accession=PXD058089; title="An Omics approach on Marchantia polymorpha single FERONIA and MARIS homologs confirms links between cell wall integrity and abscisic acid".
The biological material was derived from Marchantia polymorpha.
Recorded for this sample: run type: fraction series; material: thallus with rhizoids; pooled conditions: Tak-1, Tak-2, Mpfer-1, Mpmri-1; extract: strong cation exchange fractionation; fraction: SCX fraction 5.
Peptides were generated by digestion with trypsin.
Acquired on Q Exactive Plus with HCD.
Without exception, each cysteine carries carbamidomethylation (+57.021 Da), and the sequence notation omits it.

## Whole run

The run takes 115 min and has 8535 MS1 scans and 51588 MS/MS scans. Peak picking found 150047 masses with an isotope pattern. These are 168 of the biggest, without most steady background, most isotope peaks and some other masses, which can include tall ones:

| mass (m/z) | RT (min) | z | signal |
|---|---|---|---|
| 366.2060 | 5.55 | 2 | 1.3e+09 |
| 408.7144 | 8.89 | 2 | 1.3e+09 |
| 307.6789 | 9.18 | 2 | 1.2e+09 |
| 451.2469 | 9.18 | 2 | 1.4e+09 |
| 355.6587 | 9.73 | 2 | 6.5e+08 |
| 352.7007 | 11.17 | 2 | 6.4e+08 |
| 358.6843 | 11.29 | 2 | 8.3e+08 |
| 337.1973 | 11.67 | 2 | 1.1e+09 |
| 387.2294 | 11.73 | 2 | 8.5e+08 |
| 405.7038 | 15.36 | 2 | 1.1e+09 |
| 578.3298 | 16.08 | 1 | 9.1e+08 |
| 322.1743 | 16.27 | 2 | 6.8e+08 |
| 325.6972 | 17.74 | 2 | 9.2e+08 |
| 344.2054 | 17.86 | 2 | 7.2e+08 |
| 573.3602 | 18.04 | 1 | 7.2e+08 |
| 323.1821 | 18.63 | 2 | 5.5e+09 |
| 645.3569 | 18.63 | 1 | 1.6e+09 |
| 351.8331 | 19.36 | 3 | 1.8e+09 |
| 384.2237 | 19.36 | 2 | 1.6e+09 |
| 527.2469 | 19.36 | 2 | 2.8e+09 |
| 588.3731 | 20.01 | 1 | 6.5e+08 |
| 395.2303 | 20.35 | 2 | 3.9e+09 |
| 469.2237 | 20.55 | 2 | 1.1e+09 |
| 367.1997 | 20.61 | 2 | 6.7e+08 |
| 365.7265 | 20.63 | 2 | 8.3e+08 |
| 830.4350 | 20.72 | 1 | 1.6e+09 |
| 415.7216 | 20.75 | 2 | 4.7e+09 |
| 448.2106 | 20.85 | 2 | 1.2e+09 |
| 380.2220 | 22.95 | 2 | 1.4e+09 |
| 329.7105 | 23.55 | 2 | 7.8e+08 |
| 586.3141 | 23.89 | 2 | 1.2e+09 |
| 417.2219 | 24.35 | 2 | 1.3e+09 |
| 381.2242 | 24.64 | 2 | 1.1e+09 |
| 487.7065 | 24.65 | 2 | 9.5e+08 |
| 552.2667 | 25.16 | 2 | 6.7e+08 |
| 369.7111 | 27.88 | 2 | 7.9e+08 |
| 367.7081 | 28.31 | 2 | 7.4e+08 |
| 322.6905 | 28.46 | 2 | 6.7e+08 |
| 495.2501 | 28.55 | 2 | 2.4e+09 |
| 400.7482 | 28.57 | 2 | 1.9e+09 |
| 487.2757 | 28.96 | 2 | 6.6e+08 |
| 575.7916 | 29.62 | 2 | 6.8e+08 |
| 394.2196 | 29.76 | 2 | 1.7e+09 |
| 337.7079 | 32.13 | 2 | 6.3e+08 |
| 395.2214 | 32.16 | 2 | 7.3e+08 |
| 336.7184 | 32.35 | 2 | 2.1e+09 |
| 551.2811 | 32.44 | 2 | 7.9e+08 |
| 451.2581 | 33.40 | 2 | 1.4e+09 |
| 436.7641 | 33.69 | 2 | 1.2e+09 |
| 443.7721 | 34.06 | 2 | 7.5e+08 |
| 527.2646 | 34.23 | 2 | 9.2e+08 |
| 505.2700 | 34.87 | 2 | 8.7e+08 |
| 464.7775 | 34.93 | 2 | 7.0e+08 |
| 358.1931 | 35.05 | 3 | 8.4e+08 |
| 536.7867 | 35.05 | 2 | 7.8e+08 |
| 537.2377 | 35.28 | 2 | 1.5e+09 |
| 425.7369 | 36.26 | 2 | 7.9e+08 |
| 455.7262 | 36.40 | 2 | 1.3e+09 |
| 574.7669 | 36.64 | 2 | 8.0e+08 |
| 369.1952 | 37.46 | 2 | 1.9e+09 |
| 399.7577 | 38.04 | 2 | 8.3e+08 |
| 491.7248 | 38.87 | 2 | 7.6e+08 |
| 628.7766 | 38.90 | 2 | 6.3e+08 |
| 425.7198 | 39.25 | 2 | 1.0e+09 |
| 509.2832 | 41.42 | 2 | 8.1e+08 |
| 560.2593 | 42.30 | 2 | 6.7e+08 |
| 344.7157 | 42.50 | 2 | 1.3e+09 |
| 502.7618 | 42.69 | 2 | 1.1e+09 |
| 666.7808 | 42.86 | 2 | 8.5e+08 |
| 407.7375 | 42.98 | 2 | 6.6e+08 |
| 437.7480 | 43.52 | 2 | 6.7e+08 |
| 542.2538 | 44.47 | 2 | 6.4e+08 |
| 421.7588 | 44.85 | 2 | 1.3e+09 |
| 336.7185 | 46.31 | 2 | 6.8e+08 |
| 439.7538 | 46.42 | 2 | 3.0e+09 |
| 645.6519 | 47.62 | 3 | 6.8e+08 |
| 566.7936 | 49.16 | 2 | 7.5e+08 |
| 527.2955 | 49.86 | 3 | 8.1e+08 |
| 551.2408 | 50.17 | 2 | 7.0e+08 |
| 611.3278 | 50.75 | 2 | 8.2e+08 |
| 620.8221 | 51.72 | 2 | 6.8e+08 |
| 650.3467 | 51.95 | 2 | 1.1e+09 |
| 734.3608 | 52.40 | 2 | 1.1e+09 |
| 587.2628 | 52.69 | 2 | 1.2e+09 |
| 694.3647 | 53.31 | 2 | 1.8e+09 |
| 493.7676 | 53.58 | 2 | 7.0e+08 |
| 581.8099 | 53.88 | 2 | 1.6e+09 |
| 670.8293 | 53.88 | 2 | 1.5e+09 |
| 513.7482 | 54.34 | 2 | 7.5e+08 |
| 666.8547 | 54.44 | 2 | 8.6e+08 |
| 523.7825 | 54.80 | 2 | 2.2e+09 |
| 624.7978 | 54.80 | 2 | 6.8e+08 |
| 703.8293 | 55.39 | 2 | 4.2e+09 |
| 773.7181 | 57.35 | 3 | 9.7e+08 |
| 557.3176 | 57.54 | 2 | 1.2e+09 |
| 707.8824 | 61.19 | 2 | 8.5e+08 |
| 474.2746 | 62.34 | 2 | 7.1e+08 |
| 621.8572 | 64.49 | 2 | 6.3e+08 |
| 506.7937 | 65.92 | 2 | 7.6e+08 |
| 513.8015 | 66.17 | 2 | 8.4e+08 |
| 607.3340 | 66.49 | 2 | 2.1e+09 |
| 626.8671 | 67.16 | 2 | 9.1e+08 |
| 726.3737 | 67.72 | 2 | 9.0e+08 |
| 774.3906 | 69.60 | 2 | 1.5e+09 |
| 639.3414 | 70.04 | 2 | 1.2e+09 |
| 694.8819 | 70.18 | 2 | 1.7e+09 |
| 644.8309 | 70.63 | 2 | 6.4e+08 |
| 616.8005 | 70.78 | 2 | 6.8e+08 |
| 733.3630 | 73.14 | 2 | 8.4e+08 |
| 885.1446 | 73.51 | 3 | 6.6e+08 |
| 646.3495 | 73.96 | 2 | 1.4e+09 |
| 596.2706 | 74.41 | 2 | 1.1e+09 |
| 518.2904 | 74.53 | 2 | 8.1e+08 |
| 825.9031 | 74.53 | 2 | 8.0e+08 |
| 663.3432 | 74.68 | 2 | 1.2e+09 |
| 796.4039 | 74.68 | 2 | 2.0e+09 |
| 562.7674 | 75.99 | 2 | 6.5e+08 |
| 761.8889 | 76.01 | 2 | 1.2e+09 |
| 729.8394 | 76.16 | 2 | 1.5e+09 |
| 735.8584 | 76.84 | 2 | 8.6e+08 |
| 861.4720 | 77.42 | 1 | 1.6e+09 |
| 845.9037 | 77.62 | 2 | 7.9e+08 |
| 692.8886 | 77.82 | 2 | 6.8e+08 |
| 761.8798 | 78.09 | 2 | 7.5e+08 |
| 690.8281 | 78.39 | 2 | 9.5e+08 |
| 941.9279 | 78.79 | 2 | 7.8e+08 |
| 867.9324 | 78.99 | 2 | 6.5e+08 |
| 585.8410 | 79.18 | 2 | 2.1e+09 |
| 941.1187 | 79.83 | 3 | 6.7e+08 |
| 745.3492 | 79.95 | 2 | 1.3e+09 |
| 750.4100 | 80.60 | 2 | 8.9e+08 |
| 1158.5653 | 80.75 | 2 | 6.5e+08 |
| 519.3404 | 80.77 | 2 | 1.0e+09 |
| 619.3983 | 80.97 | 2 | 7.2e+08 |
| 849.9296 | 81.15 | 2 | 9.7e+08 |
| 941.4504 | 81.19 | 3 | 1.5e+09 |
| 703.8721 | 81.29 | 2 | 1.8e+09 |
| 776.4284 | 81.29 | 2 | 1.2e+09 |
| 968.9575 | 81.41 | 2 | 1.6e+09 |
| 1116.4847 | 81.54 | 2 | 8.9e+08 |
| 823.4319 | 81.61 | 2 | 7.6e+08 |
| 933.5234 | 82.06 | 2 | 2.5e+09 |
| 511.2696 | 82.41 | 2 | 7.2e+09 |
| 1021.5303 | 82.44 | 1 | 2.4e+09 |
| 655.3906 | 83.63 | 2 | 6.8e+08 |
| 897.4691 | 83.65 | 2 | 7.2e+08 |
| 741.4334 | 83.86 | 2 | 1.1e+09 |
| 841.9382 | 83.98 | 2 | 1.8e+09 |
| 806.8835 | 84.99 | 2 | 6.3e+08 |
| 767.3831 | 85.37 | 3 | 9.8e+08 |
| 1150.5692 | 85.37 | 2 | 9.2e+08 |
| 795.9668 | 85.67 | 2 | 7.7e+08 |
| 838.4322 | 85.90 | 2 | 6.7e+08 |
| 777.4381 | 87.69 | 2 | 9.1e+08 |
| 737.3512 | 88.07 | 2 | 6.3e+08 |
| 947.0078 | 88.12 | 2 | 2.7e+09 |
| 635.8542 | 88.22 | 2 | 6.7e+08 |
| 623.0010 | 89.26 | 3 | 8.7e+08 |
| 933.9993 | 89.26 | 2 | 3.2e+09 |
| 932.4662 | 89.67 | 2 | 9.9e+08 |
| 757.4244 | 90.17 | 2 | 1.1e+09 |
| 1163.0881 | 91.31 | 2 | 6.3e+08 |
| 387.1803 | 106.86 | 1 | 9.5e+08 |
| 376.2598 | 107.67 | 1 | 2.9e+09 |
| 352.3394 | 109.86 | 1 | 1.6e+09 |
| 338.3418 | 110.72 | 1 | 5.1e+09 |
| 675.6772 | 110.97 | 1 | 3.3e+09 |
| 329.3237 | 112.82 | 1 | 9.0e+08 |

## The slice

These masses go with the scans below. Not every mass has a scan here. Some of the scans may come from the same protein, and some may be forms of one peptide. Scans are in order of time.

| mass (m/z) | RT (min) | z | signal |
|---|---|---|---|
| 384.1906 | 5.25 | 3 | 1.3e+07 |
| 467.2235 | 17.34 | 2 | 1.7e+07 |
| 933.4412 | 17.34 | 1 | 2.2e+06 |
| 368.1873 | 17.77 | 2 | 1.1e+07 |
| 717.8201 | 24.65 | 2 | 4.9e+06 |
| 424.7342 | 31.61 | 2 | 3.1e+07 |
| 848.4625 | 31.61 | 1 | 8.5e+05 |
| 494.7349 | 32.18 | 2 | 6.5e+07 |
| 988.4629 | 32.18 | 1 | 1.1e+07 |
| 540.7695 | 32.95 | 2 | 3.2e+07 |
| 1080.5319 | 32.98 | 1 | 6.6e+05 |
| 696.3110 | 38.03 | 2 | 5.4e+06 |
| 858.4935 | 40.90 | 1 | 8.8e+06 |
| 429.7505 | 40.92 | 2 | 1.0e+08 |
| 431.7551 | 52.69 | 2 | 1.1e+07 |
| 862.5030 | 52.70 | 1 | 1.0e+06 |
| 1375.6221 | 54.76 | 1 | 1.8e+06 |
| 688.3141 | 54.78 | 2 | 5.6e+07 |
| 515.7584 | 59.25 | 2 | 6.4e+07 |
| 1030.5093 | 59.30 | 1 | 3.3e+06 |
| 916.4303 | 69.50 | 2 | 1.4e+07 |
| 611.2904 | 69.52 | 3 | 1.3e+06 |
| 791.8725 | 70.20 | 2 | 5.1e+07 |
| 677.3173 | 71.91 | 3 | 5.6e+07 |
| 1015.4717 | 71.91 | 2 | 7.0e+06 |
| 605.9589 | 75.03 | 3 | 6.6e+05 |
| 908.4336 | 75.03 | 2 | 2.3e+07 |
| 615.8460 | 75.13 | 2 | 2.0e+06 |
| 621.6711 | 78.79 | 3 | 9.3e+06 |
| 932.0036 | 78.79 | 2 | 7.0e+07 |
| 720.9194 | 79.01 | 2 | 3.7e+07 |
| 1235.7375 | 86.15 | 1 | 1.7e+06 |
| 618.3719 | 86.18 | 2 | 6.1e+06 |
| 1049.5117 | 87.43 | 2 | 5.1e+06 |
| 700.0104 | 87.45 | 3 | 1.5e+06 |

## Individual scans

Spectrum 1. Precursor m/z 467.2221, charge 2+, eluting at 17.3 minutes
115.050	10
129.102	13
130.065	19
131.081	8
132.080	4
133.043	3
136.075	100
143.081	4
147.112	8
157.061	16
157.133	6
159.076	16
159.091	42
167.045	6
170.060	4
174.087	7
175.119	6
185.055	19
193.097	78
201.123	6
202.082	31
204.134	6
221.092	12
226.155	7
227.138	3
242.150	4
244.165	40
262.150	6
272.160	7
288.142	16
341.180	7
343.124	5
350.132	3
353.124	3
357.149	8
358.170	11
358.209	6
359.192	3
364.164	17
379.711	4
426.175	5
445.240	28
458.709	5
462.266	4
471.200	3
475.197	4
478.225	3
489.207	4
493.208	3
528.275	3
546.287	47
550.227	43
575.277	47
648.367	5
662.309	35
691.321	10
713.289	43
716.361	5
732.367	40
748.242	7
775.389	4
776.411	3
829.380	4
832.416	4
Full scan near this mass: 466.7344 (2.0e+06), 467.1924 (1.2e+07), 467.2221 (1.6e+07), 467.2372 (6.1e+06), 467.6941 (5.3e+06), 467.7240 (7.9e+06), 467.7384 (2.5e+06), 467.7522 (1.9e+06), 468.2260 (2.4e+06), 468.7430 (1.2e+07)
First choice: SNWTSNPK (prob. 90%)
Ion assignments: 546.287 y5 | 159.091 immonium W | 732.367 y6 | 244.165 y2 | 202.082 b2 | 445.240 y4 | 185.055 b2-NH3 | 129.102 y1-H2O | 358.170 y6-NH3^2 | 147.112 y1 | 174.087 a2 | 341.180 y3-NH3 | 226.155 y2-H2O | 358.209 y3 | 458.709 p-NH3^2 | 829.380 y7-NH3 | 489.207 b4 | 471.200 b4-H2O | 528.275 y5-H2O | 227.138 y2-NH3
Apparently also in the isolation window: TGLSPSESR [z=2] - 159.076 b2 | 175.119 y1 | 262.150 y2 | 272.160 b3 | 359.192 b4 | 478.225 y4 | 575.277 y5 | 662.309 y6 | 775.389 y7 | 832.416 y8

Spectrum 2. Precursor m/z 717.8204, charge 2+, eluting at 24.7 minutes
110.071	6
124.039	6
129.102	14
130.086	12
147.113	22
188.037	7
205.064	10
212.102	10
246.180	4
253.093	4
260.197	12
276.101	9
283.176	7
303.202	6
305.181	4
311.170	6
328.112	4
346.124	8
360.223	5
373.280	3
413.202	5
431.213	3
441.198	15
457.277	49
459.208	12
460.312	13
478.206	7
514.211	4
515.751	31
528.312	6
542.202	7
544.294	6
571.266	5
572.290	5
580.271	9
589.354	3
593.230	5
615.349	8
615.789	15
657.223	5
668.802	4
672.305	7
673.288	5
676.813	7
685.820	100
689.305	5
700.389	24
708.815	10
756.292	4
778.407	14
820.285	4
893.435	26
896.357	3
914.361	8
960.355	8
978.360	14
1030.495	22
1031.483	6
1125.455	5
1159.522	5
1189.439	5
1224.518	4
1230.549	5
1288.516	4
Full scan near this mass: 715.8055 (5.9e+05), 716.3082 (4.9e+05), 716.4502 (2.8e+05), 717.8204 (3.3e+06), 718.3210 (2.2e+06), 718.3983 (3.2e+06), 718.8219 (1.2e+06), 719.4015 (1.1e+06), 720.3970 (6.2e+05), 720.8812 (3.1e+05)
First choice: GM(ox)AEHDYSAPGGVK (prob. 99%)
Ion assignments: 685.820 p-CH4SO^2 | 457.277 y5 | 515.751 y10^2 | 893.435 y9 | 1030.495 y10 | 147.113 y1 | 615.789 y12^2 | 129.102 y1-H2O | 978.360 b9 | 778.407 y8 | 130.086 y1-NH3 | 205.064 b2 | 708.815 p-H2O^2 | 212.102 b3-CH4SO | 276.101 b3 | 580.271 y11^2 | 615.349 y7 | 914.361 b9-CH4SO | 960.355 b9-H2O | 478.206 b5-CH4SO | 542.202 b5 | 110.071 immonium H | 528.312 y6 | 311.170 PGGV internal | 303.202 y3 | 1189.439 b12 | 593.230 b6-CH4SO | 1159.522 y11 | 689.305 y13^2 | 657.223 b6 | 360.223 y4 | 1125.455 b12-CH4SO | 571.266 y11-H2O^2 | 246.180 y2 | 253.093 HD internal | 756.292 b7-CH4SO | 820.285 b7 | 1224.518 b13-CH4SO | 514.211 a5 | 1288.516 b13

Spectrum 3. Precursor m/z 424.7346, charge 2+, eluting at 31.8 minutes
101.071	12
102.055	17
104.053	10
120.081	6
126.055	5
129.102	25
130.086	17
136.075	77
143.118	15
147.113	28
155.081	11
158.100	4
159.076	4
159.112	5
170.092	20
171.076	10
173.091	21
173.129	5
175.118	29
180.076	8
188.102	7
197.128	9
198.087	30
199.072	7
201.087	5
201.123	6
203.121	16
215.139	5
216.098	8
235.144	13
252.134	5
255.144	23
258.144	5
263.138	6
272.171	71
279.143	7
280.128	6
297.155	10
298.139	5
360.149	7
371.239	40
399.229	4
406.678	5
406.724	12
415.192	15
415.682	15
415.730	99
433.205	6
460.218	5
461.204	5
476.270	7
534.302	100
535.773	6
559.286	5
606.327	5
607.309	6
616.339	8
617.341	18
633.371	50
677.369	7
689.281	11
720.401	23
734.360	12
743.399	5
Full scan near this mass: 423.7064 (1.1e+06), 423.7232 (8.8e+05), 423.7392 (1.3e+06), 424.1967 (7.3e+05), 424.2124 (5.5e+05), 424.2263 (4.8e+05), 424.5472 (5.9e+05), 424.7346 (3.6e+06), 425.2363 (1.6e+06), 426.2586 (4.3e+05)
First choice: QSVYVPR (prob. 99%)
Ion assignments: 534.302 y4 | 415.730 p-H2O^2 | 136.075 immonium Y | 272.171 y2 | 633.371 y5 | 371.239 y3 | 198.087 b2-H2O | 175.118 y1 | 255.144 y2-NH3 | 720.401 y6 | 235.144 VY-CO internal | 101.071 a1 | 297.155 b3-H2O | 197.128 VP internal | 216.098 b2 | 616.339 y5-NH3 | 199.072 b2-NH3 | 188.102 a2 | 263.138 VY internal | 559.286 b5-H2O | 461.204 b4-NH3 | 298.139 b3-NH3 | 460.218 b4-H2O

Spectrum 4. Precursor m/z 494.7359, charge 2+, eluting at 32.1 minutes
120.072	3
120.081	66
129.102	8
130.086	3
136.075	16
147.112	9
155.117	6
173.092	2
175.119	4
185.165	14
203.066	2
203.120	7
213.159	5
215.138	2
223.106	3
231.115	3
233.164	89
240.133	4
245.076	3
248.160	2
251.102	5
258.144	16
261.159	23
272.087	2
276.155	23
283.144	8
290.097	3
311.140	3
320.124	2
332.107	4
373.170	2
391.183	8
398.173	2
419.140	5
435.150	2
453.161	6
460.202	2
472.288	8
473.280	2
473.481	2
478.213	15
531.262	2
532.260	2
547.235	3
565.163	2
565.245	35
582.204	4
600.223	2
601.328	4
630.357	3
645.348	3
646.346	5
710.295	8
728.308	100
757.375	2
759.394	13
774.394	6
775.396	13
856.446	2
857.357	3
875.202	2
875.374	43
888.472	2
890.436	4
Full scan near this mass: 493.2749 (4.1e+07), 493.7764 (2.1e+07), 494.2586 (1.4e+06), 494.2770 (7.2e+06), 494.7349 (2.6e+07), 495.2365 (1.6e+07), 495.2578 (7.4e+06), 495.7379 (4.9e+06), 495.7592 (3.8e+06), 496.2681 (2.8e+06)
First choice: IFYSSDEK (prob. 99%)
Ion assignments: 728.308 y6 | 233.164 a2 | 120.081 immonium F | 875.374 y7 | 565.245 y5 | 276.155 y2 | 261.159 b2 | 136.075 immonium Y | 258.144 y2-H2O | 478.213 y4 | 147.112 y1 | 129.102 y1-H2O | 283.144 FY-CO internal | 710.295 y6-H2O | 391.183 y3 | 453.161 YSSD internal | 419.140 SSDE internal | 251.102 YS internal | 332.107 SDE internal | 547.235 y5-H2O | 245.076 DE internal | 130.086 y1-NH3 | 311.140 FY internal | 857.357 y7-H2O | 223.106 YS-CO internal | 290.097 SSD internal | 373.170 y3-H2O | 460.202 y4-H2O | 203.066 SD internal | 272.087 SSD-H2O internal

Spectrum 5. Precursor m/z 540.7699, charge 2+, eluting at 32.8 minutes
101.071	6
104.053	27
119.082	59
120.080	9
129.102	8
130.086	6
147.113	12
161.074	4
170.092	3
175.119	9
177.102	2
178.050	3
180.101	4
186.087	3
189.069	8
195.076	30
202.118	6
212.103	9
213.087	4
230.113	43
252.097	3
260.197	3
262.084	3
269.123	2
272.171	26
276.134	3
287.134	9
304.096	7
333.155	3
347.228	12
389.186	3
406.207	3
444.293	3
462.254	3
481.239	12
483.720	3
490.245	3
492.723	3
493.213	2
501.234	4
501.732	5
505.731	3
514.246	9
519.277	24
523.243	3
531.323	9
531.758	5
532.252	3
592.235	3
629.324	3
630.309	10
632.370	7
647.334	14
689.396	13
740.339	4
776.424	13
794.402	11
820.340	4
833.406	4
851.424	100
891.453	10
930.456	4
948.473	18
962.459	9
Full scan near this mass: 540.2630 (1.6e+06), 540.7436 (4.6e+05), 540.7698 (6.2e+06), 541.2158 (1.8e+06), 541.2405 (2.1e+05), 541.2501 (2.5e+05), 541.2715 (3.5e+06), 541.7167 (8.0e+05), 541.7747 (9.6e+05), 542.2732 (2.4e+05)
First choice: TQGFQGDSLK (prob. 99%)
Ion assignments: 851.424 y8 | 230.113 b2 | 519.277 y5 | 647.334 y6 | 347.228 y3 | 147.113 y1 | 481.239 y9-H2O^2 | 794.402 y7 | 630.309 y6-NH3 | 287.134 b3 | 212.103 b2-H2O | 962.459 y9-NH3 | 120.080 immonium F | 129.102 y1-H2O | 130.086 y1-NH3 | 202.118 a2 | 101.071 immonium Q | 531.758 p-H2O^2 | 833.406 y8-H2O | 213.087 b2-NH3 | 462.254 y4 | 333.155 QGF internal | 186.087 QG internal | 260.197 y2 | 532.252 p-NH3^2 | 276.134 FQ internal | 490.245 y9^2 | 629.324 y6-H2O | 269.123 b3-H2O
Apparently also in the isolation window: MGDSGTSGVLR [z=2] - 175.119 y1 | 189.069 b2 | 304.096 b3 | 444.293 y4 | 531.323 y5 | 632.370 y6 | 689.396 y7 | 776.424 y8 | 891.453 y9 | 948.473 y10

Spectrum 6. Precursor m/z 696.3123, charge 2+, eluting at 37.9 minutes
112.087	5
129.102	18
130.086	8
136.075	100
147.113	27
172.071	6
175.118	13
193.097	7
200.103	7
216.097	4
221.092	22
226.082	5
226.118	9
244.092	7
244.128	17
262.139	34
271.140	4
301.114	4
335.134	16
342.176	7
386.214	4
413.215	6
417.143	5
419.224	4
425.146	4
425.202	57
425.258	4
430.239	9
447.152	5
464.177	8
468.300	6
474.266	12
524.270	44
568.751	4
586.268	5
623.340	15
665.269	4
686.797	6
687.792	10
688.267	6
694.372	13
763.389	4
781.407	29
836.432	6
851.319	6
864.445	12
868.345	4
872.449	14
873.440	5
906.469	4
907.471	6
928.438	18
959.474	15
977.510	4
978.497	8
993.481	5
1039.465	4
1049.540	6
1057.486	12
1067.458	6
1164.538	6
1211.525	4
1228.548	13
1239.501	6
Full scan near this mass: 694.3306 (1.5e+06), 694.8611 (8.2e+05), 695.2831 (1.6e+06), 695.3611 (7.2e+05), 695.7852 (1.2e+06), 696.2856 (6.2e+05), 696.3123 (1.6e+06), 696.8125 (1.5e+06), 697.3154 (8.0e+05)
First choice: YGNEM(ox)SAVVYDK (prob. 99%)
Ion assignments: 136.075 immonium Y | 425.202 y3 | 524.270 y4 | 262.139 y2 | 781.407 y7 | 147.113 y1 | 221.092 b2 | 928.438 y8 | 129.102 y1-H2O | 244.128 y2-H2O | 335.134 b3 | 623.340 y5 | 1228.548 y11 | 694.372 y6 | 864.445 y8-CH4SO | 1057.486 y9 | 687.792 p-NH3^2 | 464.177 b4 | 130.086 y1-NH3 | 244.092 NE internal | 193.097 a2 | 851.319 b8-NH3 | 172.071 GN internal | 993.481 y9-CH4SO | 586.268 y10^2 | 226.082 NE-H2O internal | 447.152 b4-NH3 | 1039.465 y9-H2O | 301.114 GNE internal | 868.345 b8 | 763.389 y7-H2O | 1211.525 y11-NH3 | 216.097 NE-CO internal
Apparently also in the isolation window: AGAAAAAAATAAAQSSK [z=2] - 200.103 b3 | 271.140 b4 | 342.176 b5 | 413.215 b6

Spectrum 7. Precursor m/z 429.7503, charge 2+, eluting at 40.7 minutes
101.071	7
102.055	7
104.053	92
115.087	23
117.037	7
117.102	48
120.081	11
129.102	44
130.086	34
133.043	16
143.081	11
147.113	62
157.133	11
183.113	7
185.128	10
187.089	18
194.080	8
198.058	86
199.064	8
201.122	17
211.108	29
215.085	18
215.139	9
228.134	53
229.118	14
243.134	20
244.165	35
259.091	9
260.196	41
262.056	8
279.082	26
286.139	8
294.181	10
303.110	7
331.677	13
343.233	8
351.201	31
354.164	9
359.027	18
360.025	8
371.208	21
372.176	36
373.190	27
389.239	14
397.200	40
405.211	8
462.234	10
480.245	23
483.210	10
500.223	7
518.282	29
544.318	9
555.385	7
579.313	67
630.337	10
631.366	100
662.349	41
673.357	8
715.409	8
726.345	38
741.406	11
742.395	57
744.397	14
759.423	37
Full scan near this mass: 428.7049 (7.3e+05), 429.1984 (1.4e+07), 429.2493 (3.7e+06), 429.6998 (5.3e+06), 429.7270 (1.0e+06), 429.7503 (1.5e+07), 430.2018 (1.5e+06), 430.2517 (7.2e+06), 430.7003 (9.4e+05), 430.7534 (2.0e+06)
First choice: VQLEEIK (prob. 99%)
Ion assignments: 631.366 y5 | 147.113 y1 | 742.395 y6-NH3 | 228.134 b2 | 129.102 y1-H2O | 260.196 y2 | 759.423 y6 | 372.176 LEE internal | 130.086 y1-NH3 | 518.282 y4 | 211.108 b2-NH3 | 371.208 y6-H2O^2 | 389.239 y3 | 741.406 y6-H2O | 354.164 LEE-H2O internal | 102.055 immonium E | 101.071 immonium Q
Apparently also in the isolation window: MM(ox)VEGFK [z=2] - 279.082 b2 | 294.181 y2 | 351.201 y3 | 480.245 y4 | 579.313 y5 | 726.345 y6

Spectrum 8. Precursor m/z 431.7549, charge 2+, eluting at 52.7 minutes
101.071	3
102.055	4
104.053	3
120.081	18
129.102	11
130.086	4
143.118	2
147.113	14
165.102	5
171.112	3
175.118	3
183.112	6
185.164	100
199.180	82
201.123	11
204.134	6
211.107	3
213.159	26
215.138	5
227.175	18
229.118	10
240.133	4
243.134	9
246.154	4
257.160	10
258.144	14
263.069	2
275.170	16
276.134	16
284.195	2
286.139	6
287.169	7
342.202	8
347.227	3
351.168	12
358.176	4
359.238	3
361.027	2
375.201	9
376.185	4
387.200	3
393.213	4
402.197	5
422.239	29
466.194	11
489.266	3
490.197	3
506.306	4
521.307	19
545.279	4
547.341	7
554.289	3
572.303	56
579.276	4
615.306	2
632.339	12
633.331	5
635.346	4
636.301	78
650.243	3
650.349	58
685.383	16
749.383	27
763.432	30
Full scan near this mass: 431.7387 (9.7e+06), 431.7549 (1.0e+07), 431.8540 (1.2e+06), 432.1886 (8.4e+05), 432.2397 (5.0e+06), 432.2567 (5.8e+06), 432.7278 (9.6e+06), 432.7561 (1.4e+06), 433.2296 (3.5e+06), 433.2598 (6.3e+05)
First choice: VLEVFQK (prob. 99%)
Ion assignments: 185.164 a2 | 650.349 y5 | 763.432 y6 | 422.239 y3 | 213.159 b2 | 521.307 y4 | 120.081 immonium F | 275.170 y2 | 276.134 FQ internal | 258.144 y2-NH3 | 147.113 y1 | 632.339 y5-H2O | 129.102 y1-H2O | 201.123 EV-CO internal | 229.118 EV internal | 257.160 y2-H2O | 243.134 LE internal | 375.201 VFQ internal | 342.202 b3 | 215.138 LE-CO internal | 376.185 EVF internal | 130.086 y1-NH3 | 102.055 immonium E | 358.176 EVF-H2O internal | 211.107 EV-H2O internal | 101.071 immonium Q | 489.266 LEVF internal
Apparently also in the isolation window: ILGLDM(ox)GK [z=2] - 204.134 y2 | 227.175 b2 | 284.195 b3 | 351.168 y3 | 466.194 y4 | 579.276 y5 | 636.301 y6 | 749.383 y7

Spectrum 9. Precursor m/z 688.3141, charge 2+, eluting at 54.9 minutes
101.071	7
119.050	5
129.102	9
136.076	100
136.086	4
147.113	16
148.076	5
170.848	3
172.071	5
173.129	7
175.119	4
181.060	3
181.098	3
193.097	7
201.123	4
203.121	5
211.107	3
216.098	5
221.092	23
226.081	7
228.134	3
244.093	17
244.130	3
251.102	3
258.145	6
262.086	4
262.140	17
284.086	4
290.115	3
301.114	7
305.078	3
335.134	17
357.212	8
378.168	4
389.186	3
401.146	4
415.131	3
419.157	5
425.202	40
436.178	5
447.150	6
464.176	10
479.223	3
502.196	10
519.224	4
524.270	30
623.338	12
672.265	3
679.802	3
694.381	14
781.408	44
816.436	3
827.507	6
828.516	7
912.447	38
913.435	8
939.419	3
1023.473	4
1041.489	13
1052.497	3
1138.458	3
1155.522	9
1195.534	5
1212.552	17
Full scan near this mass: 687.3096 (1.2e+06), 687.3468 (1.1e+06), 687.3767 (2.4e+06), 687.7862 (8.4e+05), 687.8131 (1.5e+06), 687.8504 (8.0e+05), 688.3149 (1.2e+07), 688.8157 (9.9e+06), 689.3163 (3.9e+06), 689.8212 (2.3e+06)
Against scan 6, this peptide measures about 16.00 Da lighter. The peaks in common include that scan's b4, y1, y2, y3, y4, y5, y6 and y7. Shifted by that mass: that scan's y8 to 912.447, y9 to 1041.489, y11 to 1212.552.
First choice: YGNEMSAVVYDK (prob. 99%)
Ion assignments: 136.076 immonium Y | 781.408 y7 | 425.202 y3 | 912.447 y8 | 524.270 y4 | 221.092 b2 | 244.093 NE internal | 1212.552 y11 | 335.134 b3 | 262.140 y2 | 147.113 y1 | 694.381 y6 | 1041.489 y9 | 623.338 y5 | 464.176 b4 | 1155.522 y10 | 129.102 y1-H2O | 357.212 SAVV internal | 193.097 a2 | 226.081 NE-H2O internal | 301.114 GNE internal | 258.145 SAV internal | 447.150 b4-NH3 | 216.098 NE-CO internal | 419.157 EMSA internal | 436.178 a4 | 172.071 GN internal | 1195.534 y11-NH3 | 1023.473 y9-H2O | 378.168 VYD internal | 679.802 p-NH3^2 | 290.115 MSA internal | 389.186 MSAV internal | 244.130 y2-H2O

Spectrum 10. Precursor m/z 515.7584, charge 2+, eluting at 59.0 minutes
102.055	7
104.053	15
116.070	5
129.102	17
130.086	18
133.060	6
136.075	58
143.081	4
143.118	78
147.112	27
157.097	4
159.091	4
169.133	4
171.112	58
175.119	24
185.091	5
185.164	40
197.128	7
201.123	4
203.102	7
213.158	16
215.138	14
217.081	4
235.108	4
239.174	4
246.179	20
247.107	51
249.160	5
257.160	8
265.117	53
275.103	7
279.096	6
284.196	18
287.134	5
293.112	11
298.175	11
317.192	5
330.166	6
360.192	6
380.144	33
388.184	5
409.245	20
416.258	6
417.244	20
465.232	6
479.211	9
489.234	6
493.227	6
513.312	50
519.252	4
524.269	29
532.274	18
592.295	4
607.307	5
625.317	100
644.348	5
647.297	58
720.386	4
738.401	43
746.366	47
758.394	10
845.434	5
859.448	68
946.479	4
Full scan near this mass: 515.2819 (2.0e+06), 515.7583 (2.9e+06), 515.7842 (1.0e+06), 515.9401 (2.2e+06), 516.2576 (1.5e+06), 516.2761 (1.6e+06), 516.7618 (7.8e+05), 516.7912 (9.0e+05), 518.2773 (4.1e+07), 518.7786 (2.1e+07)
First choice: EYITDYVK (prob. 99%)
Ion assignments: 625.317 y5 | 136.075 immonium Y | 265.117 a2 | 738.401 y6 | 380.144 TDY internal | 524.269 y4 | 147.112 y1 | 246.179 y2 | 409.245 y3 | 130.086 y1-NH3 | 129.102 y1-H2O | 293.112 b2 | 479.211 TDYV internal | 275.103 b2-H2O | 102.055 a1 | 330.166 ITD internal | 489.234 b4-H2O | 493.227 YITD internal | 607.307 y5-H2O | 388.184 b3-H2O | 720.386 y6-H2O

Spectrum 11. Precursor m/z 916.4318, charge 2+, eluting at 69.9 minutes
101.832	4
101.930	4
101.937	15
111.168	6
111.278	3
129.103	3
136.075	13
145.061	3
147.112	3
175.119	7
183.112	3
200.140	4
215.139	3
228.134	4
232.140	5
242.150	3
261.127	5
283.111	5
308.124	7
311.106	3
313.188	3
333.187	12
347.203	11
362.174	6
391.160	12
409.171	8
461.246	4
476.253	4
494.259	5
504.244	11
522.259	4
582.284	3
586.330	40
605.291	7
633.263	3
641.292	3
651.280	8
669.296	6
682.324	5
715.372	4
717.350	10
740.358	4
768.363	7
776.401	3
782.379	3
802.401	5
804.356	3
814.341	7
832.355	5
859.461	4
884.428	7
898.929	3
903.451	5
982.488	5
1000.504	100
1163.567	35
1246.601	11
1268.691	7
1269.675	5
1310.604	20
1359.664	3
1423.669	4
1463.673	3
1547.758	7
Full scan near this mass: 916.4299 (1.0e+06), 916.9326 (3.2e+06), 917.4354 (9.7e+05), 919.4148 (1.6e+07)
First choice: SGYTLM(ox)YPTSEPGVTGR (prob. 99%)
Ion assignments: 1000.504 y10 | 586.330 y6 | 1163.567 y11 | 1310.604 y12 | 136.075 immonium Y | 391.160 b4-H2O | 333.187 y3 | 1246.601 y12-CH4SO | 504.244 b5-H2O | 651.280 b6-H2O | 409.171 b4 | 175.119 y1 | 814.341 b7-H2O | 884.428 p-CH4SO^2 | 308.124 b3 | 605.291 b6-CH4SO | 669.296 b6 | 362.174 TLM(ox) internal | 903.451 y9 | 802.401 y8 | 261.127 LM(ox) internal | 283.111 M(ox)Y-CO internal | 982.488 y10-H2O | 832.355 b7 | 494.259 a5 | 232.140 y2 | 522.259 b5 | 715.372 y7 | 145.061 b2 | 215.139 TL internal | 641.292 a6 | 311.106 M(ox)Y internal | 582.284 y11^2 | 804.356 a7

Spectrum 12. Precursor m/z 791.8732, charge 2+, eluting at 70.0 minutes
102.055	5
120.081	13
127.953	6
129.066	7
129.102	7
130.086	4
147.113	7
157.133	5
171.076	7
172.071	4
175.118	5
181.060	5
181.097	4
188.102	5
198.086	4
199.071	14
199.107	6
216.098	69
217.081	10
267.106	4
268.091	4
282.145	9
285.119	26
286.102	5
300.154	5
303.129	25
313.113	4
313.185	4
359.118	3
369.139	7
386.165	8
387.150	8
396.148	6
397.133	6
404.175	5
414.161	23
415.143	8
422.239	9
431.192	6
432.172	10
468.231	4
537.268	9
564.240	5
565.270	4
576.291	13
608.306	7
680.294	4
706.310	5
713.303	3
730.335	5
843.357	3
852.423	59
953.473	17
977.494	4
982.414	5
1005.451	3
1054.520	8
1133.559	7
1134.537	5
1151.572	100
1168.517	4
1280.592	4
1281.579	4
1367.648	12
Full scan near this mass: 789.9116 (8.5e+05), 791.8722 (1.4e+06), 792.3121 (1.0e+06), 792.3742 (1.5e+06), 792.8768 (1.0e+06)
First choice: TNSEPTTPFADFQK (prob. 99%)
Ion assignments: 1151.572 y10 | 216.098 b2 | 852.423 y7 | 285.119 b3-H2O | 303.129 b3 | 414.161 b4-H2O | 953.473 y8 | 199.071 b2-NH3 | 120.081 immonium F | 576.291 y10^2 | 1367.648 y12 | 432.172 b4 | 217.081 SE internal | 422.239 y3 | 282.145 PTT-H2O internal | 537.268 y4 | 415.143 b4-NH3 | 1054.520 y9 | 1133.559 y10-H2O | 129.102 y1-H2O | 147.113 y1 | 608.306 y5 | 199.107 PT internal | 431.192 PFAD internal | 286.102 b3-NH3 | 300.154 PTT internal | 404.175 a4 | 102.055 immonium E | 188.102 a2 | 1134.537 y10-NH3 | 468.231 y8-H2O^2 | 198.086 b2-H2O | 130.086 y1-NH3 | 181.097 PT-H2O internal | 713.303 b7-H2O

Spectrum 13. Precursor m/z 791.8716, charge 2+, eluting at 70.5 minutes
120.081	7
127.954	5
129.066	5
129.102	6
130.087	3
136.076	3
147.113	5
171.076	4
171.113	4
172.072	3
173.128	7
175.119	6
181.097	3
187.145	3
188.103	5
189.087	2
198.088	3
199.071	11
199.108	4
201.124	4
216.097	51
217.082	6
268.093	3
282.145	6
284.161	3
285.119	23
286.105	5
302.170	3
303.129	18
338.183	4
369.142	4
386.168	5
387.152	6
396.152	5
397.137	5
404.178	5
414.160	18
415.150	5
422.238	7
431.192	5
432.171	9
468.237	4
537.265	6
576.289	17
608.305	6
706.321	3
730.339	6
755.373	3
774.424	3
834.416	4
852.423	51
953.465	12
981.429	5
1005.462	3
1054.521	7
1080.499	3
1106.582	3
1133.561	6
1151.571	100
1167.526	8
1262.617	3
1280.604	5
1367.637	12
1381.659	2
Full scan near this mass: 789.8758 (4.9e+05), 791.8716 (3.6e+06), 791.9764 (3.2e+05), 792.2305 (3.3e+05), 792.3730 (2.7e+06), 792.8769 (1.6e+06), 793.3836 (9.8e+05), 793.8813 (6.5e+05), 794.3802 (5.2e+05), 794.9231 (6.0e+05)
Same precursor as scan 12. The peaks in common include that scan's y4, y5, y7, y8, y9, y10, y10^2 and y12.
First choice: TNSEPTTPFADFQK (prob. 99%)
Ion assignments: 1151.571 y10 | 216.097 b2 | 852.423 y7 | 285.119 b3-H2O | 303.129 b3 | 414.160 b4-H2O | 576.289 y10^2 | 953.465 y8 | 1367.637 y12 | 199.071 b2-NH3 | 432.171 b4 | 120.081 immonium F | 1054.521 y9 | 422.238 y3 | 537.265 y4 | 129.102 y1-H2O | 217.082 SE internal | 1133.561 y10-H2O | 608.305 y5 | 431.192 PFAD internal | 404.178 a4 | 1280.604 y11 | 415.150 b4-NH3 | 147.113 y1 | 286.105 b3-NH3 | 188.103 a2 | 468.237 y8-H2O^2 | 199.108 PT internal | 171.113 PT-CO internal | 834.416 y7-H2O | 1262.617 y11-H2O | 181.097 PT-H2O internal | 706.321 PFADFQ internal | 130.087 y1-NH3 | 755.373 y6 | 198.088 b2-H2O | 189.087 SE-CO internal

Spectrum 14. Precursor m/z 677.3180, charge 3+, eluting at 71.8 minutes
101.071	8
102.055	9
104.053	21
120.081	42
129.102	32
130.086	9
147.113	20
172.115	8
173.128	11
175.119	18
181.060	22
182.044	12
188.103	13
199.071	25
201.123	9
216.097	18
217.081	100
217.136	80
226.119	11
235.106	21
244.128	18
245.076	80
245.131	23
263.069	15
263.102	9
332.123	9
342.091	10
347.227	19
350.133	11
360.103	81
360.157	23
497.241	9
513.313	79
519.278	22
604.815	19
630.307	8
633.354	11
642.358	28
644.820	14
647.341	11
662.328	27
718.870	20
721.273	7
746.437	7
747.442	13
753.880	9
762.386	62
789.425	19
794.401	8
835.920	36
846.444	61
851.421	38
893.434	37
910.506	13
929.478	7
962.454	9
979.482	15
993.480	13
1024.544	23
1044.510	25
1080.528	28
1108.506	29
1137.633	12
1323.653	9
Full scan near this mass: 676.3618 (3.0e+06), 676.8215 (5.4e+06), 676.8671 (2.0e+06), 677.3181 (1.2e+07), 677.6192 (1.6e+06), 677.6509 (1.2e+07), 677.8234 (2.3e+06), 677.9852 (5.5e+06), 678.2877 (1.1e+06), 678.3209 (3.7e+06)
Compared with scan 5, the neutral mass is about 949.41 Da heavier. The peaks in common include scan 5's y1, y3, y5, y7 and y8.
First choice: DEDFSIDKTQGFQGDSLK (prob. 99%)
Ion assignments: 217.081 a2 | 360.103 b3 | 245.076 b2 | 762.386 y14^2 | 120.081 immonium F | 851.421 y8 | 893.434 y16^2 | 835.920 y15^2 | 129.102 y1-H2O | 1080.528 y10 | 662.328 y12^2 | 519.278 y5 | 235.106 FS internal | 147.113 y1 | 718.870 y13^2 | 347.227 y3 | 604.815 y11^2 | 244.128 DK internal | 979.482 y9 | 173.128 SI-CO internal | 350.133 DFS internal | 342.091 b3-H2O | 962.454 y9-NH3 | 1323.653 y12 | 201.123 SI internal | 753.880 y14-NH3^2 | 332.123 DFS-H2O internal | 102.055 immonium E | 263.102 DF internal | 130.086 y1-NH3 | 794.401 y7 | 630.307 y6-NH3 | 101.071 immonium Q

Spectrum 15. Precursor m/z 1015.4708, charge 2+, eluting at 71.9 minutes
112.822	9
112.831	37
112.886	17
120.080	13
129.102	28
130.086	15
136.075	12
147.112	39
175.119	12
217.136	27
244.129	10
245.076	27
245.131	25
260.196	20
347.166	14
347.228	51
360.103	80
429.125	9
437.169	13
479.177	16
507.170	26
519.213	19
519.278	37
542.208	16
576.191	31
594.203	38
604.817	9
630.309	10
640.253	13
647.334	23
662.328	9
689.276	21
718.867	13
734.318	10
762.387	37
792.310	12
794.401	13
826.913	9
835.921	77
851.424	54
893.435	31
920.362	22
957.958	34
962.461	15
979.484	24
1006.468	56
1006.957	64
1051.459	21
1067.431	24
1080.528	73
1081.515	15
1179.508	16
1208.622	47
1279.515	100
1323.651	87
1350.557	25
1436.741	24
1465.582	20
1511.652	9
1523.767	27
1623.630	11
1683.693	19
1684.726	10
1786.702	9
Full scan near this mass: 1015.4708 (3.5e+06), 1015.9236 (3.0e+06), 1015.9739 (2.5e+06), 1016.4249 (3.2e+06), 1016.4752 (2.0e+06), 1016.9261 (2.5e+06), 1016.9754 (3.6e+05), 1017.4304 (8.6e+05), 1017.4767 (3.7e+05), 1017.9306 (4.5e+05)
The same neutral mass as scan 14, at another charge and at about the same time. The peaks in common include scan 14's y10, y11^2, y12, y12^2, y13^2, y14^2, y15^2 and y16^2.
First choice: DEDFSIDKTQGFQGDSLK (prob. 99%)
Ion assignments: 1323.651 y12 | 360.103 b3 | 835.921 y15^2 | 1080.528 y10 | 1006.957 p-NH3^2 | 1006.468 p-H2O^2 | 851.424 y8 | 347.228 y3 | 1208.622 y11 | 147.112 y1 | 594.203 b5 | 762.387 y14^2 | 519.278 y5 | 957.958 y17^2 | 893.435 y16^2 | 576.191 b5-H2O | 129.102 y1-H2O | 245.076 b2 | 1523.767 y14 | 507.170 b4 | 1436.741 y13 | 979.484 y9 | 647.334 y6 | 689.276 b6-H2O | 1051.459 b9 | 260.196 y2 | 1179.508 b10 | 479.177 a4 | 962.461 y9-NH3 | 130.086 y1-NH3 | 718.867 y13^2 | 120.080 immonium F | 794.401 y7 | 630.309 y6-NH3 | 244.129 DK internal | 604.817 y11^2 | 1511.652 b13 | 662.328 y12^2 | 826.913 y15-H2O^2
Apparently also in the isolation window: IMYGTDAPDFGAASDGDGDR [z=2] - 175.119 y1 | 245.131 b2 | 347.166 y3 | 519.213 y5 | 792.310 y8 | 920.362 y10 | 1067.431 y11 | 1279.515 y13 | 1350.557 y14 | 1465.582 y15 | 1786.702 y18

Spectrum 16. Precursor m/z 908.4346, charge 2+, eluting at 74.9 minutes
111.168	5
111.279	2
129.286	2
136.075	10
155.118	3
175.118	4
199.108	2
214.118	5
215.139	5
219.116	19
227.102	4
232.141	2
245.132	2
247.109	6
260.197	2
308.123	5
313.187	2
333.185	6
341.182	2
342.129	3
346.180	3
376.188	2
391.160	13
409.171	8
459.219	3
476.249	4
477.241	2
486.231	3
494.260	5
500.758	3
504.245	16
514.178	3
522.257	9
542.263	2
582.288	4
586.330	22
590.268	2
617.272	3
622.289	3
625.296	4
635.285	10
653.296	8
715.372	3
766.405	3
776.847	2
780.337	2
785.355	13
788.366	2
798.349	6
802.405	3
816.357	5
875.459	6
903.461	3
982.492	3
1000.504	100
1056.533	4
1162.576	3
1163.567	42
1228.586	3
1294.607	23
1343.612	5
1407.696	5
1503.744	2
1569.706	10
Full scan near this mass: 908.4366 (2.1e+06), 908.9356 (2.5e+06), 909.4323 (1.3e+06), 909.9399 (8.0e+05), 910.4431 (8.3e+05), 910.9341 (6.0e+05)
Compared with scan 11, this peptide measures about 15.99 Da lighter. The peaks in common include scan 11's y3, y6, y7, y8, y9, y10, y11 and y11^2. Moved by the same mass: scan 11's b6 to 653.296, b7 to 816.357, y12 to 1294.607.
First choice: SGYTLMYPTSEPGVTGR (prob. 99%)
Ion assignments: 1000.504 y10 | 1163.567 y11 | 1294.607 y12 | 586.330 y6 | 504.245 b5-H2O | 391.160 b4-H2O | 136.075 immonium Y | 635.285 b6-H2O | 522.257 b5 | 409.171 b4 | 653.296 b6 | 798.349 b7-H2O | 333.185 y3 | 1407.696 y13 | 494.260 a5 | 215.139 TL internal | 816.357 b7 | 308.123 b3 | 582.288 y11^2 | 227.102 EP internal | 175.118 y1 | 625.296 a6 | 500.758 y10^2 | 802.405 y8 | 903.461 y9 | 346.180 TLM internal | 982.492 y10-H2O | 715.372 y7 | 199.108 PT internal | 232.141 y2 | 245.132 LM internal | 788.366 a7

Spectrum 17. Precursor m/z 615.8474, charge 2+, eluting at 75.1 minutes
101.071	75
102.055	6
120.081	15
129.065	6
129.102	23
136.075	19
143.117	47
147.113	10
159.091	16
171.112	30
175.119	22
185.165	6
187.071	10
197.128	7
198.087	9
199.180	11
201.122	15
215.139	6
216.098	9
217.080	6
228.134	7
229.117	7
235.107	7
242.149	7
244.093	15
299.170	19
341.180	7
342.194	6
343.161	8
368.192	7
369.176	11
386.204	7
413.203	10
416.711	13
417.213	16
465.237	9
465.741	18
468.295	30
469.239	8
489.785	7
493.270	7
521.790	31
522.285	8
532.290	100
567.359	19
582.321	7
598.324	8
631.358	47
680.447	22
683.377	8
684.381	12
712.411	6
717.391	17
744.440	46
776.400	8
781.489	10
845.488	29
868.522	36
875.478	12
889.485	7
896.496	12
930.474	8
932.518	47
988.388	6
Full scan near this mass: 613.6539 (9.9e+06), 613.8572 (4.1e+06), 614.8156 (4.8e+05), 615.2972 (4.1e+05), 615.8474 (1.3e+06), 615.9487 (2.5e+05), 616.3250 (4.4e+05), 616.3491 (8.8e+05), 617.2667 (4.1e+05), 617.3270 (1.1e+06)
First choice: GLQSTLVPM(ox)LR (prob. 99%)
Ion assignments: 532.290 y4 | 101.071 immonium Q | 143.117 a2 | 631.358 y5 | 932.518 y8 | 744.440 y6 | 868.522 y8-CH4SO | 521.790 y9-H2O^2 | 171.112 b2 | 845.488 y7 | 680.447 y6-CH4SO | 175.119 y1 | 567.359 y5-CH4SO | 299.170 b3 | 369.176 b4-NH3 | 781.489 y7-CH4SO | 216.098 QS internal | 198.087 QS-H2O internal | 469.239 b5-H2O | 522.285 y9-NH3^2 | 582.321 b6-H2O | 242.149 LQ internal | 197.128 VP internal | 386.204 b4 | 368.192 b4-H2O | 215.139 TL internal

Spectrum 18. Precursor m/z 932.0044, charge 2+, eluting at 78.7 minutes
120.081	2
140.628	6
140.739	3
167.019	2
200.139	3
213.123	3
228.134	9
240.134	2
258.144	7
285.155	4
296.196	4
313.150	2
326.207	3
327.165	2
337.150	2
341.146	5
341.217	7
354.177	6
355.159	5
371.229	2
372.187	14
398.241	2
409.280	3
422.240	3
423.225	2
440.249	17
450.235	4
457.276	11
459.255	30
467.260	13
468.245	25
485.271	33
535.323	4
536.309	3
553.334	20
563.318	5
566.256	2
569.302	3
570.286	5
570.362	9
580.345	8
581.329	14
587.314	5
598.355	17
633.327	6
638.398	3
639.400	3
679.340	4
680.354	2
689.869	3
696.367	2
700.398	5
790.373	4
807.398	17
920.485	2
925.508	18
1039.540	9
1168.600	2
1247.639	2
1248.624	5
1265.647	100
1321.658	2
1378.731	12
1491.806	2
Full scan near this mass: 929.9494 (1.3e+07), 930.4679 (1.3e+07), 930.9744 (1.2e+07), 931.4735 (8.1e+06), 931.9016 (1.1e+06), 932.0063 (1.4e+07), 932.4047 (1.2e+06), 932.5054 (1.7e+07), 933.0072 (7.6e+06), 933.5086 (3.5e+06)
First choice: SGLNLLPENPQLQPSQK (prob. 99%)
Ion assignments: 1265.647 y11 | 485.271 b5 | 459.255 y4 | 468.245 b5-NH3 | 925.508 y8 | 598.355 b6 | 372.187 b4 | 581.329 b6-NH3 | 467.260 b5-H2O | 1378.731 y12 | 457.276 a5 | 228.134 LN internal | 570.362 a6 | 580.345 b6-H2O | 258.144 b3 | 341.217 LNL internal | 354.177 b4-H2O | 633.327 y11^2 | 1248.624 y11-NH3 | 570.286 y5-NH3 | 587.314 y5 | 355.159 b4-NH3 | 341.146 PEN internal | 700.398 y6 | 679.340 PENPQL internal | 285.155 GLN internal | 569.302 y5-H2O | 689.869 y12^2 | 200.139 LN-CO internal | 1168.600 y10 | 566.256 PENPQ internal | 920.485 b9-H2O | 398.241 GLNL internal | 1491.806 y13 | 313.150 QPS internal | 1247.639 y11-H2O | 240.134 b3-H2O

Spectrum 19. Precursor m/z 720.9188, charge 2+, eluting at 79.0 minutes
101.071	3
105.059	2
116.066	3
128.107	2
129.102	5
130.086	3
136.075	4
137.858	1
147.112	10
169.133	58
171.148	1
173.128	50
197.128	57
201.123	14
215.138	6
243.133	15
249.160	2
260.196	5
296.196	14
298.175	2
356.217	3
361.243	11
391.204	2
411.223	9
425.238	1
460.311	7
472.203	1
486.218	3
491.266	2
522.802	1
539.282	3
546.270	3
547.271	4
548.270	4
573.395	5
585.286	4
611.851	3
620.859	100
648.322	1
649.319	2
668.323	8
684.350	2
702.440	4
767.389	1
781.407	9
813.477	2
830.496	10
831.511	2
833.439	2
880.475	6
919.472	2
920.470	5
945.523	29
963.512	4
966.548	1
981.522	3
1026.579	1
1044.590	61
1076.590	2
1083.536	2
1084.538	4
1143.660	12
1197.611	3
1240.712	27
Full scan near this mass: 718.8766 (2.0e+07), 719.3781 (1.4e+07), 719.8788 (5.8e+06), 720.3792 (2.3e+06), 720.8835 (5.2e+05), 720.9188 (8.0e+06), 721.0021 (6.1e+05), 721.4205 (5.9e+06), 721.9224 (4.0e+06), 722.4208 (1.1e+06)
First choice: TVPVVDQEIVTLK (prob. 99%)
Ion assignments: 620.859 y11^2 | 1044.590 y9 | 169.133 VP-CO internal | 197.128 VP internal | 173.128 a2 | 945.523 y8 | 1240.712 y11 | 243.133 EI internal | 296.196 VPV internal | 201.123 b2 | 1143.660 y10 | 361.243 y3 | 147.112 y1 | 830.496 y7 | 411.223 PVVD internal | 668.323 PVVDQE internal | 460.311 y4 | 215.138 TL internal | 129.102 y1-H2O | 573.395 y5 | 260.196 y2 | 702.440 y6 | 963.512 b9-H2O | 101.071 immonium Q | 611.851 y11-H2O^2 | 130.086 y1-NH3 | 981.522 b9 | 486.218 DQEI internal | 539.282 PVVDQ internal | 813.477 y7-NH3 | 298.175 b3 | 472.203 VDQE internal | 1026.579 y9-H2O | 522.802 y9^2

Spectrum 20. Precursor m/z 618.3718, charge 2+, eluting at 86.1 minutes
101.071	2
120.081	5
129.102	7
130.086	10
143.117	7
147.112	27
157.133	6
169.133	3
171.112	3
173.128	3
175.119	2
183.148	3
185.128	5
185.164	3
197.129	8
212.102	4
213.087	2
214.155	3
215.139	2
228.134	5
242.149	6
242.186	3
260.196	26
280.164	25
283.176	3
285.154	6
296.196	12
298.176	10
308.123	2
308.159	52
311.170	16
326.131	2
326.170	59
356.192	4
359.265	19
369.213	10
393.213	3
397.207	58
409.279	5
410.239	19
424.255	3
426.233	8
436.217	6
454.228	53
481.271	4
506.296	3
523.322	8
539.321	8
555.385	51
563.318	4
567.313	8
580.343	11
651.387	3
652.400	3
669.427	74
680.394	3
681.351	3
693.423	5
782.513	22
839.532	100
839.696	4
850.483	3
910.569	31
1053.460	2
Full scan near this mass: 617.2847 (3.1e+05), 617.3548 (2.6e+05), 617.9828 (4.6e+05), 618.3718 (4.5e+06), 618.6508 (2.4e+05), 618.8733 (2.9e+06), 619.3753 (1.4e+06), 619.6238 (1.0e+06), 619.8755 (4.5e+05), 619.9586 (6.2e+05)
First choice: (pyro)-QTLAGINPVVIK (prob. 99%)
Ion assignments: 839.532 y8 | 669.427 y6 | 326.170 b3 | 397.207 b4 | 454.228 b5 | 308.159 b3-H2O | 555.385 y5 | 910.569 y9 | 147.112 y1 | 260.196 y2 | 782.513 y7 | 410.239 NPVV internal | 359.265 y3 | 311.170 NPV internal | 296.196 PVV internal | 130.086 y1-NH3 | 298.176 a3 | 369.213 a4 | 426.233 a5 | 567.313 b6 | 197.129 PV internal | 539.321 a6 | 129.102 y1-H2O | 143.117 GI-CO internal | 436.217 b5-H2O | 242.149 LAG internal | 157.133 LA-CO internal | 285.154 GIN internal | 228.134 IN internal | 185.128 LA internal | 409.279 PVVI internal | 212.102 NP internal | 356.192 AGIN internal | 424.255 INPV internal | 169.133 PV-CO internal | 242.186 y2-H2O | 681.351 b7 | 652.400 y6-NH3 | 171.112 GI internal | 101.071 immonium Q | 213.087 b2 | 215.139 TL internal

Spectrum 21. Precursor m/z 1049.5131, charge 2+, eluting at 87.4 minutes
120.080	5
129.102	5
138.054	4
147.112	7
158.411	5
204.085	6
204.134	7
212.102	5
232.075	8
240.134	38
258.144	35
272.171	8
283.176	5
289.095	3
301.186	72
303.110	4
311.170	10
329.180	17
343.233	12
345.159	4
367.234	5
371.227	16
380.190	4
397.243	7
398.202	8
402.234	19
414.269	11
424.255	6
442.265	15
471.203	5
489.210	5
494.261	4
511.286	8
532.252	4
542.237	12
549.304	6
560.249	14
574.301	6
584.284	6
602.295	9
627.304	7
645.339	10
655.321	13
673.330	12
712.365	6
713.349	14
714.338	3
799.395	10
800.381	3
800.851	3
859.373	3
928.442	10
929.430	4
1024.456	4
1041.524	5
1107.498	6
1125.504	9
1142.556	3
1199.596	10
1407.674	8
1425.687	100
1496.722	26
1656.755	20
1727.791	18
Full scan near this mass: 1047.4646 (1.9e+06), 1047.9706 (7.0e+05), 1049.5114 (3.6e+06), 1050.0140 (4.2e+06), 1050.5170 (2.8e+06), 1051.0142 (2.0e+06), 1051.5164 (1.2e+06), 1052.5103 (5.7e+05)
First choice: GSLIACAPEGTIESYFTPGK (prob. 99%)
Ion assignments: 1425.687 y13 | 301.186 y3 | 240.134 b3-H2O | 258.144 b3 | 1496.722 y14 | 1656.755 y15 | 402.234 y4 | 1727.791 y16 | 371.227 b4 | 442.265 b5 | 713.349 y13^2 | 655.321 b7-H2O | 343.233 a4 | 673.330 b7 | 414.269 a5 | 1199.596 y11 | 799.395 y7 | 645.339 a7 | 928.442 y8 | 602.295 b6 | 1407.674 y13-H2O | 232.075 AC internal | 147.112 y1 | 204.134 y2 | 549.304 y5 | 574.301 a6 | 424.255 b5-H2O | 584.284 b6-H2O | 712.365 y6 | 283.176 y3-H2O | 129.102 y1-H2O | 1041.524 y9 | 120.080 immonium F | 345.159 IAC internal | 303.110 ACA internal

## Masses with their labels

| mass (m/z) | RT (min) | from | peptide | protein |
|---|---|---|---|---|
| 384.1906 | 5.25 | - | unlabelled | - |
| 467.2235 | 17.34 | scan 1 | SNWTSNPK | Lipoxygenase (A0A176W5K5) |
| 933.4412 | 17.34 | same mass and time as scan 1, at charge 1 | SNWTSNPK | Lipoxygenase (A0A176W5K5) |
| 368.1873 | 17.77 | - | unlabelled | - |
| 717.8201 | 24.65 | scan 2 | GM(ox)AEHDYSAPGGVK | Lipoxygenase (A0A176W5K5) |
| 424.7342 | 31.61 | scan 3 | QSVYVPR | Lipoxygenase (A0A176W5K5) |
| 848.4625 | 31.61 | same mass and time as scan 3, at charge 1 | QSVYVPR | Lipoxygenase (A0A176W5K5) |
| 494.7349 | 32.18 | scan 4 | IFYSSDEK | Lipoxygenase (A0A176W5K5) |
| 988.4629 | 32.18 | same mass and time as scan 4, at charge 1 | IFYSSDEK | Lipoxygenase (A0A176W5K5) |
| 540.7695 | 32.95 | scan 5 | TQGFQGDSLK | Lipoxygenase (A0A176W5K5) |
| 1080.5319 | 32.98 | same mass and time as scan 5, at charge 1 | TQGFQGDSLK | Lipoxygenase (A0A176W5K5) |
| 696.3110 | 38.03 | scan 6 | YGNEM(ox)SAVVYDK | Lipoxygenase (A0A176W5K5) |
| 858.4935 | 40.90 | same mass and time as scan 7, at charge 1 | VQLEEIK | Lipoxygenase (A0A176W5K5) |
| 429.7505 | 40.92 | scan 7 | VQLEEIK | Lipoxygenase (A0A176W5K5) |
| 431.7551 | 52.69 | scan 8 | VLEVFQK | Lipoxygenase (A0A176W5K5) |
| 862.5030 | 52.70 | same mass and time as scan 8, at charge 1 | VLEVFQK | Lipoxygenase (A0A176W5K5) |
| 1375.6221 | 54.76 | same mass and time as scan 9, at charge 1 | YGNEMSAVVYDK | Lipoxygenase (A0A176W5K5) |
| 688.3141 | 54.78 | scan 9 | YGNEMSAVVYDK | Lipoxygenase (A0A176W5K5) |
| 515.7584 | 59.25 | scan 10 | EYITDYVK | Lipoxygenase (A0A176W5K5) |
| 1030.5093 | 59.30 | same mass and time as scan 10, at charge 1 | EYITDYVK | Lipoxygenase (A0A176W5K5) |
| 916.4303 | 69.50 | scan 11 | SGYTLM(ox)YPTSEPGVTGR | Lipoxygenase (A0A176W5K5) |
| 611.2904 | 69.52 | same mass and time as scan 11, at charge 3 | SGYTLM(ox)YPTSEPGVTGR | Lipoxygenase (A0A176W5K5) |
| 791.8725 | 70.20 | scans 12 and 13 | TNSEPTTPFADFQK | Lipoxygenase (A0A176W5K5) |
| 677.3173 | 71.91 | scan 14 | DEDFSIDKTQGFQGDSLK | Lipoxygenase (A0A176W5K5) |
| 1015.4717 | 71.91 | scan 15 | DEDFSIDKTQGFQGDSLK | Lipoxygenase (A0A176W5K5) |
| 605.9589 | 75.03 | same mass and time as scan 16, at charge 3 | SGYTLMYPTSEPGVTGR | Lipoxygenase (A0A176W5K5) |
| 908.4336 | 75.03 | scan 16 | SGYTLMYPTSEPGVTGR | Lipoxygenase (A0A176W5K5) |
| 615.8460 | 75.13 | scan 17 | GLQSTLVPM(ox)LR | Lipoxygenase (A0A176W5K5) |
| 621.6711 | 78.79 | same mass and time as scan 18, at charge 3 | SGLNLLPENPQLQPSQK | Lipoxygenase (A0A176W5K5) |
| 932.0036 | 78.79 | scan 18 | SGLNLLPENPQLQPSQK | Lipoxygenase (A0A176W5K5) |
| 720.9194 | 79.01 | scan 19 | TVPVVDQEIVTLK | Lipoxygenase (A0A176W5K5) |
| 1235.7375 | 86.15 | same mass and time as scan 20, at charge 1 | (pyro)-QTLAGINPVVIK | Lipoxygenase (A0A176W5K5) |
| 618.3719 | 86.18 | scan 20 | (pyro)-QTLAGINPVVIK | Lipoxygenase (A0A176W5K5) |
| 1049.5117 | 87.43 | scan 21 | GSLIACAPEGTIESYFTPGK | Lipoxygenase (A0A176W5K5) |
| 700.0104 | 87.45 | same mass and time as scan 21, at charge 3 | GSLIACAPEGTIESYFTPGK | Lipoxygenase (A0A176W5K5) |

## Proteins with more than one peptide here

- Scans 1, 2, 3, 4, 5, 6, 7, 8, 9, 10, 11, 12, 13, 14, 15, 16, 17, 18, 19, 20 and 21: 17 peptides of Lipoxygenase (AXG93_2507s1220, A0A176W5K5). These scans cover residues 95-107, 117-130, 348-383, 405-421, 442-448, 473-484, 684-715, 732-745, 766-781, 915-929 and 961-977 of its 985 residues.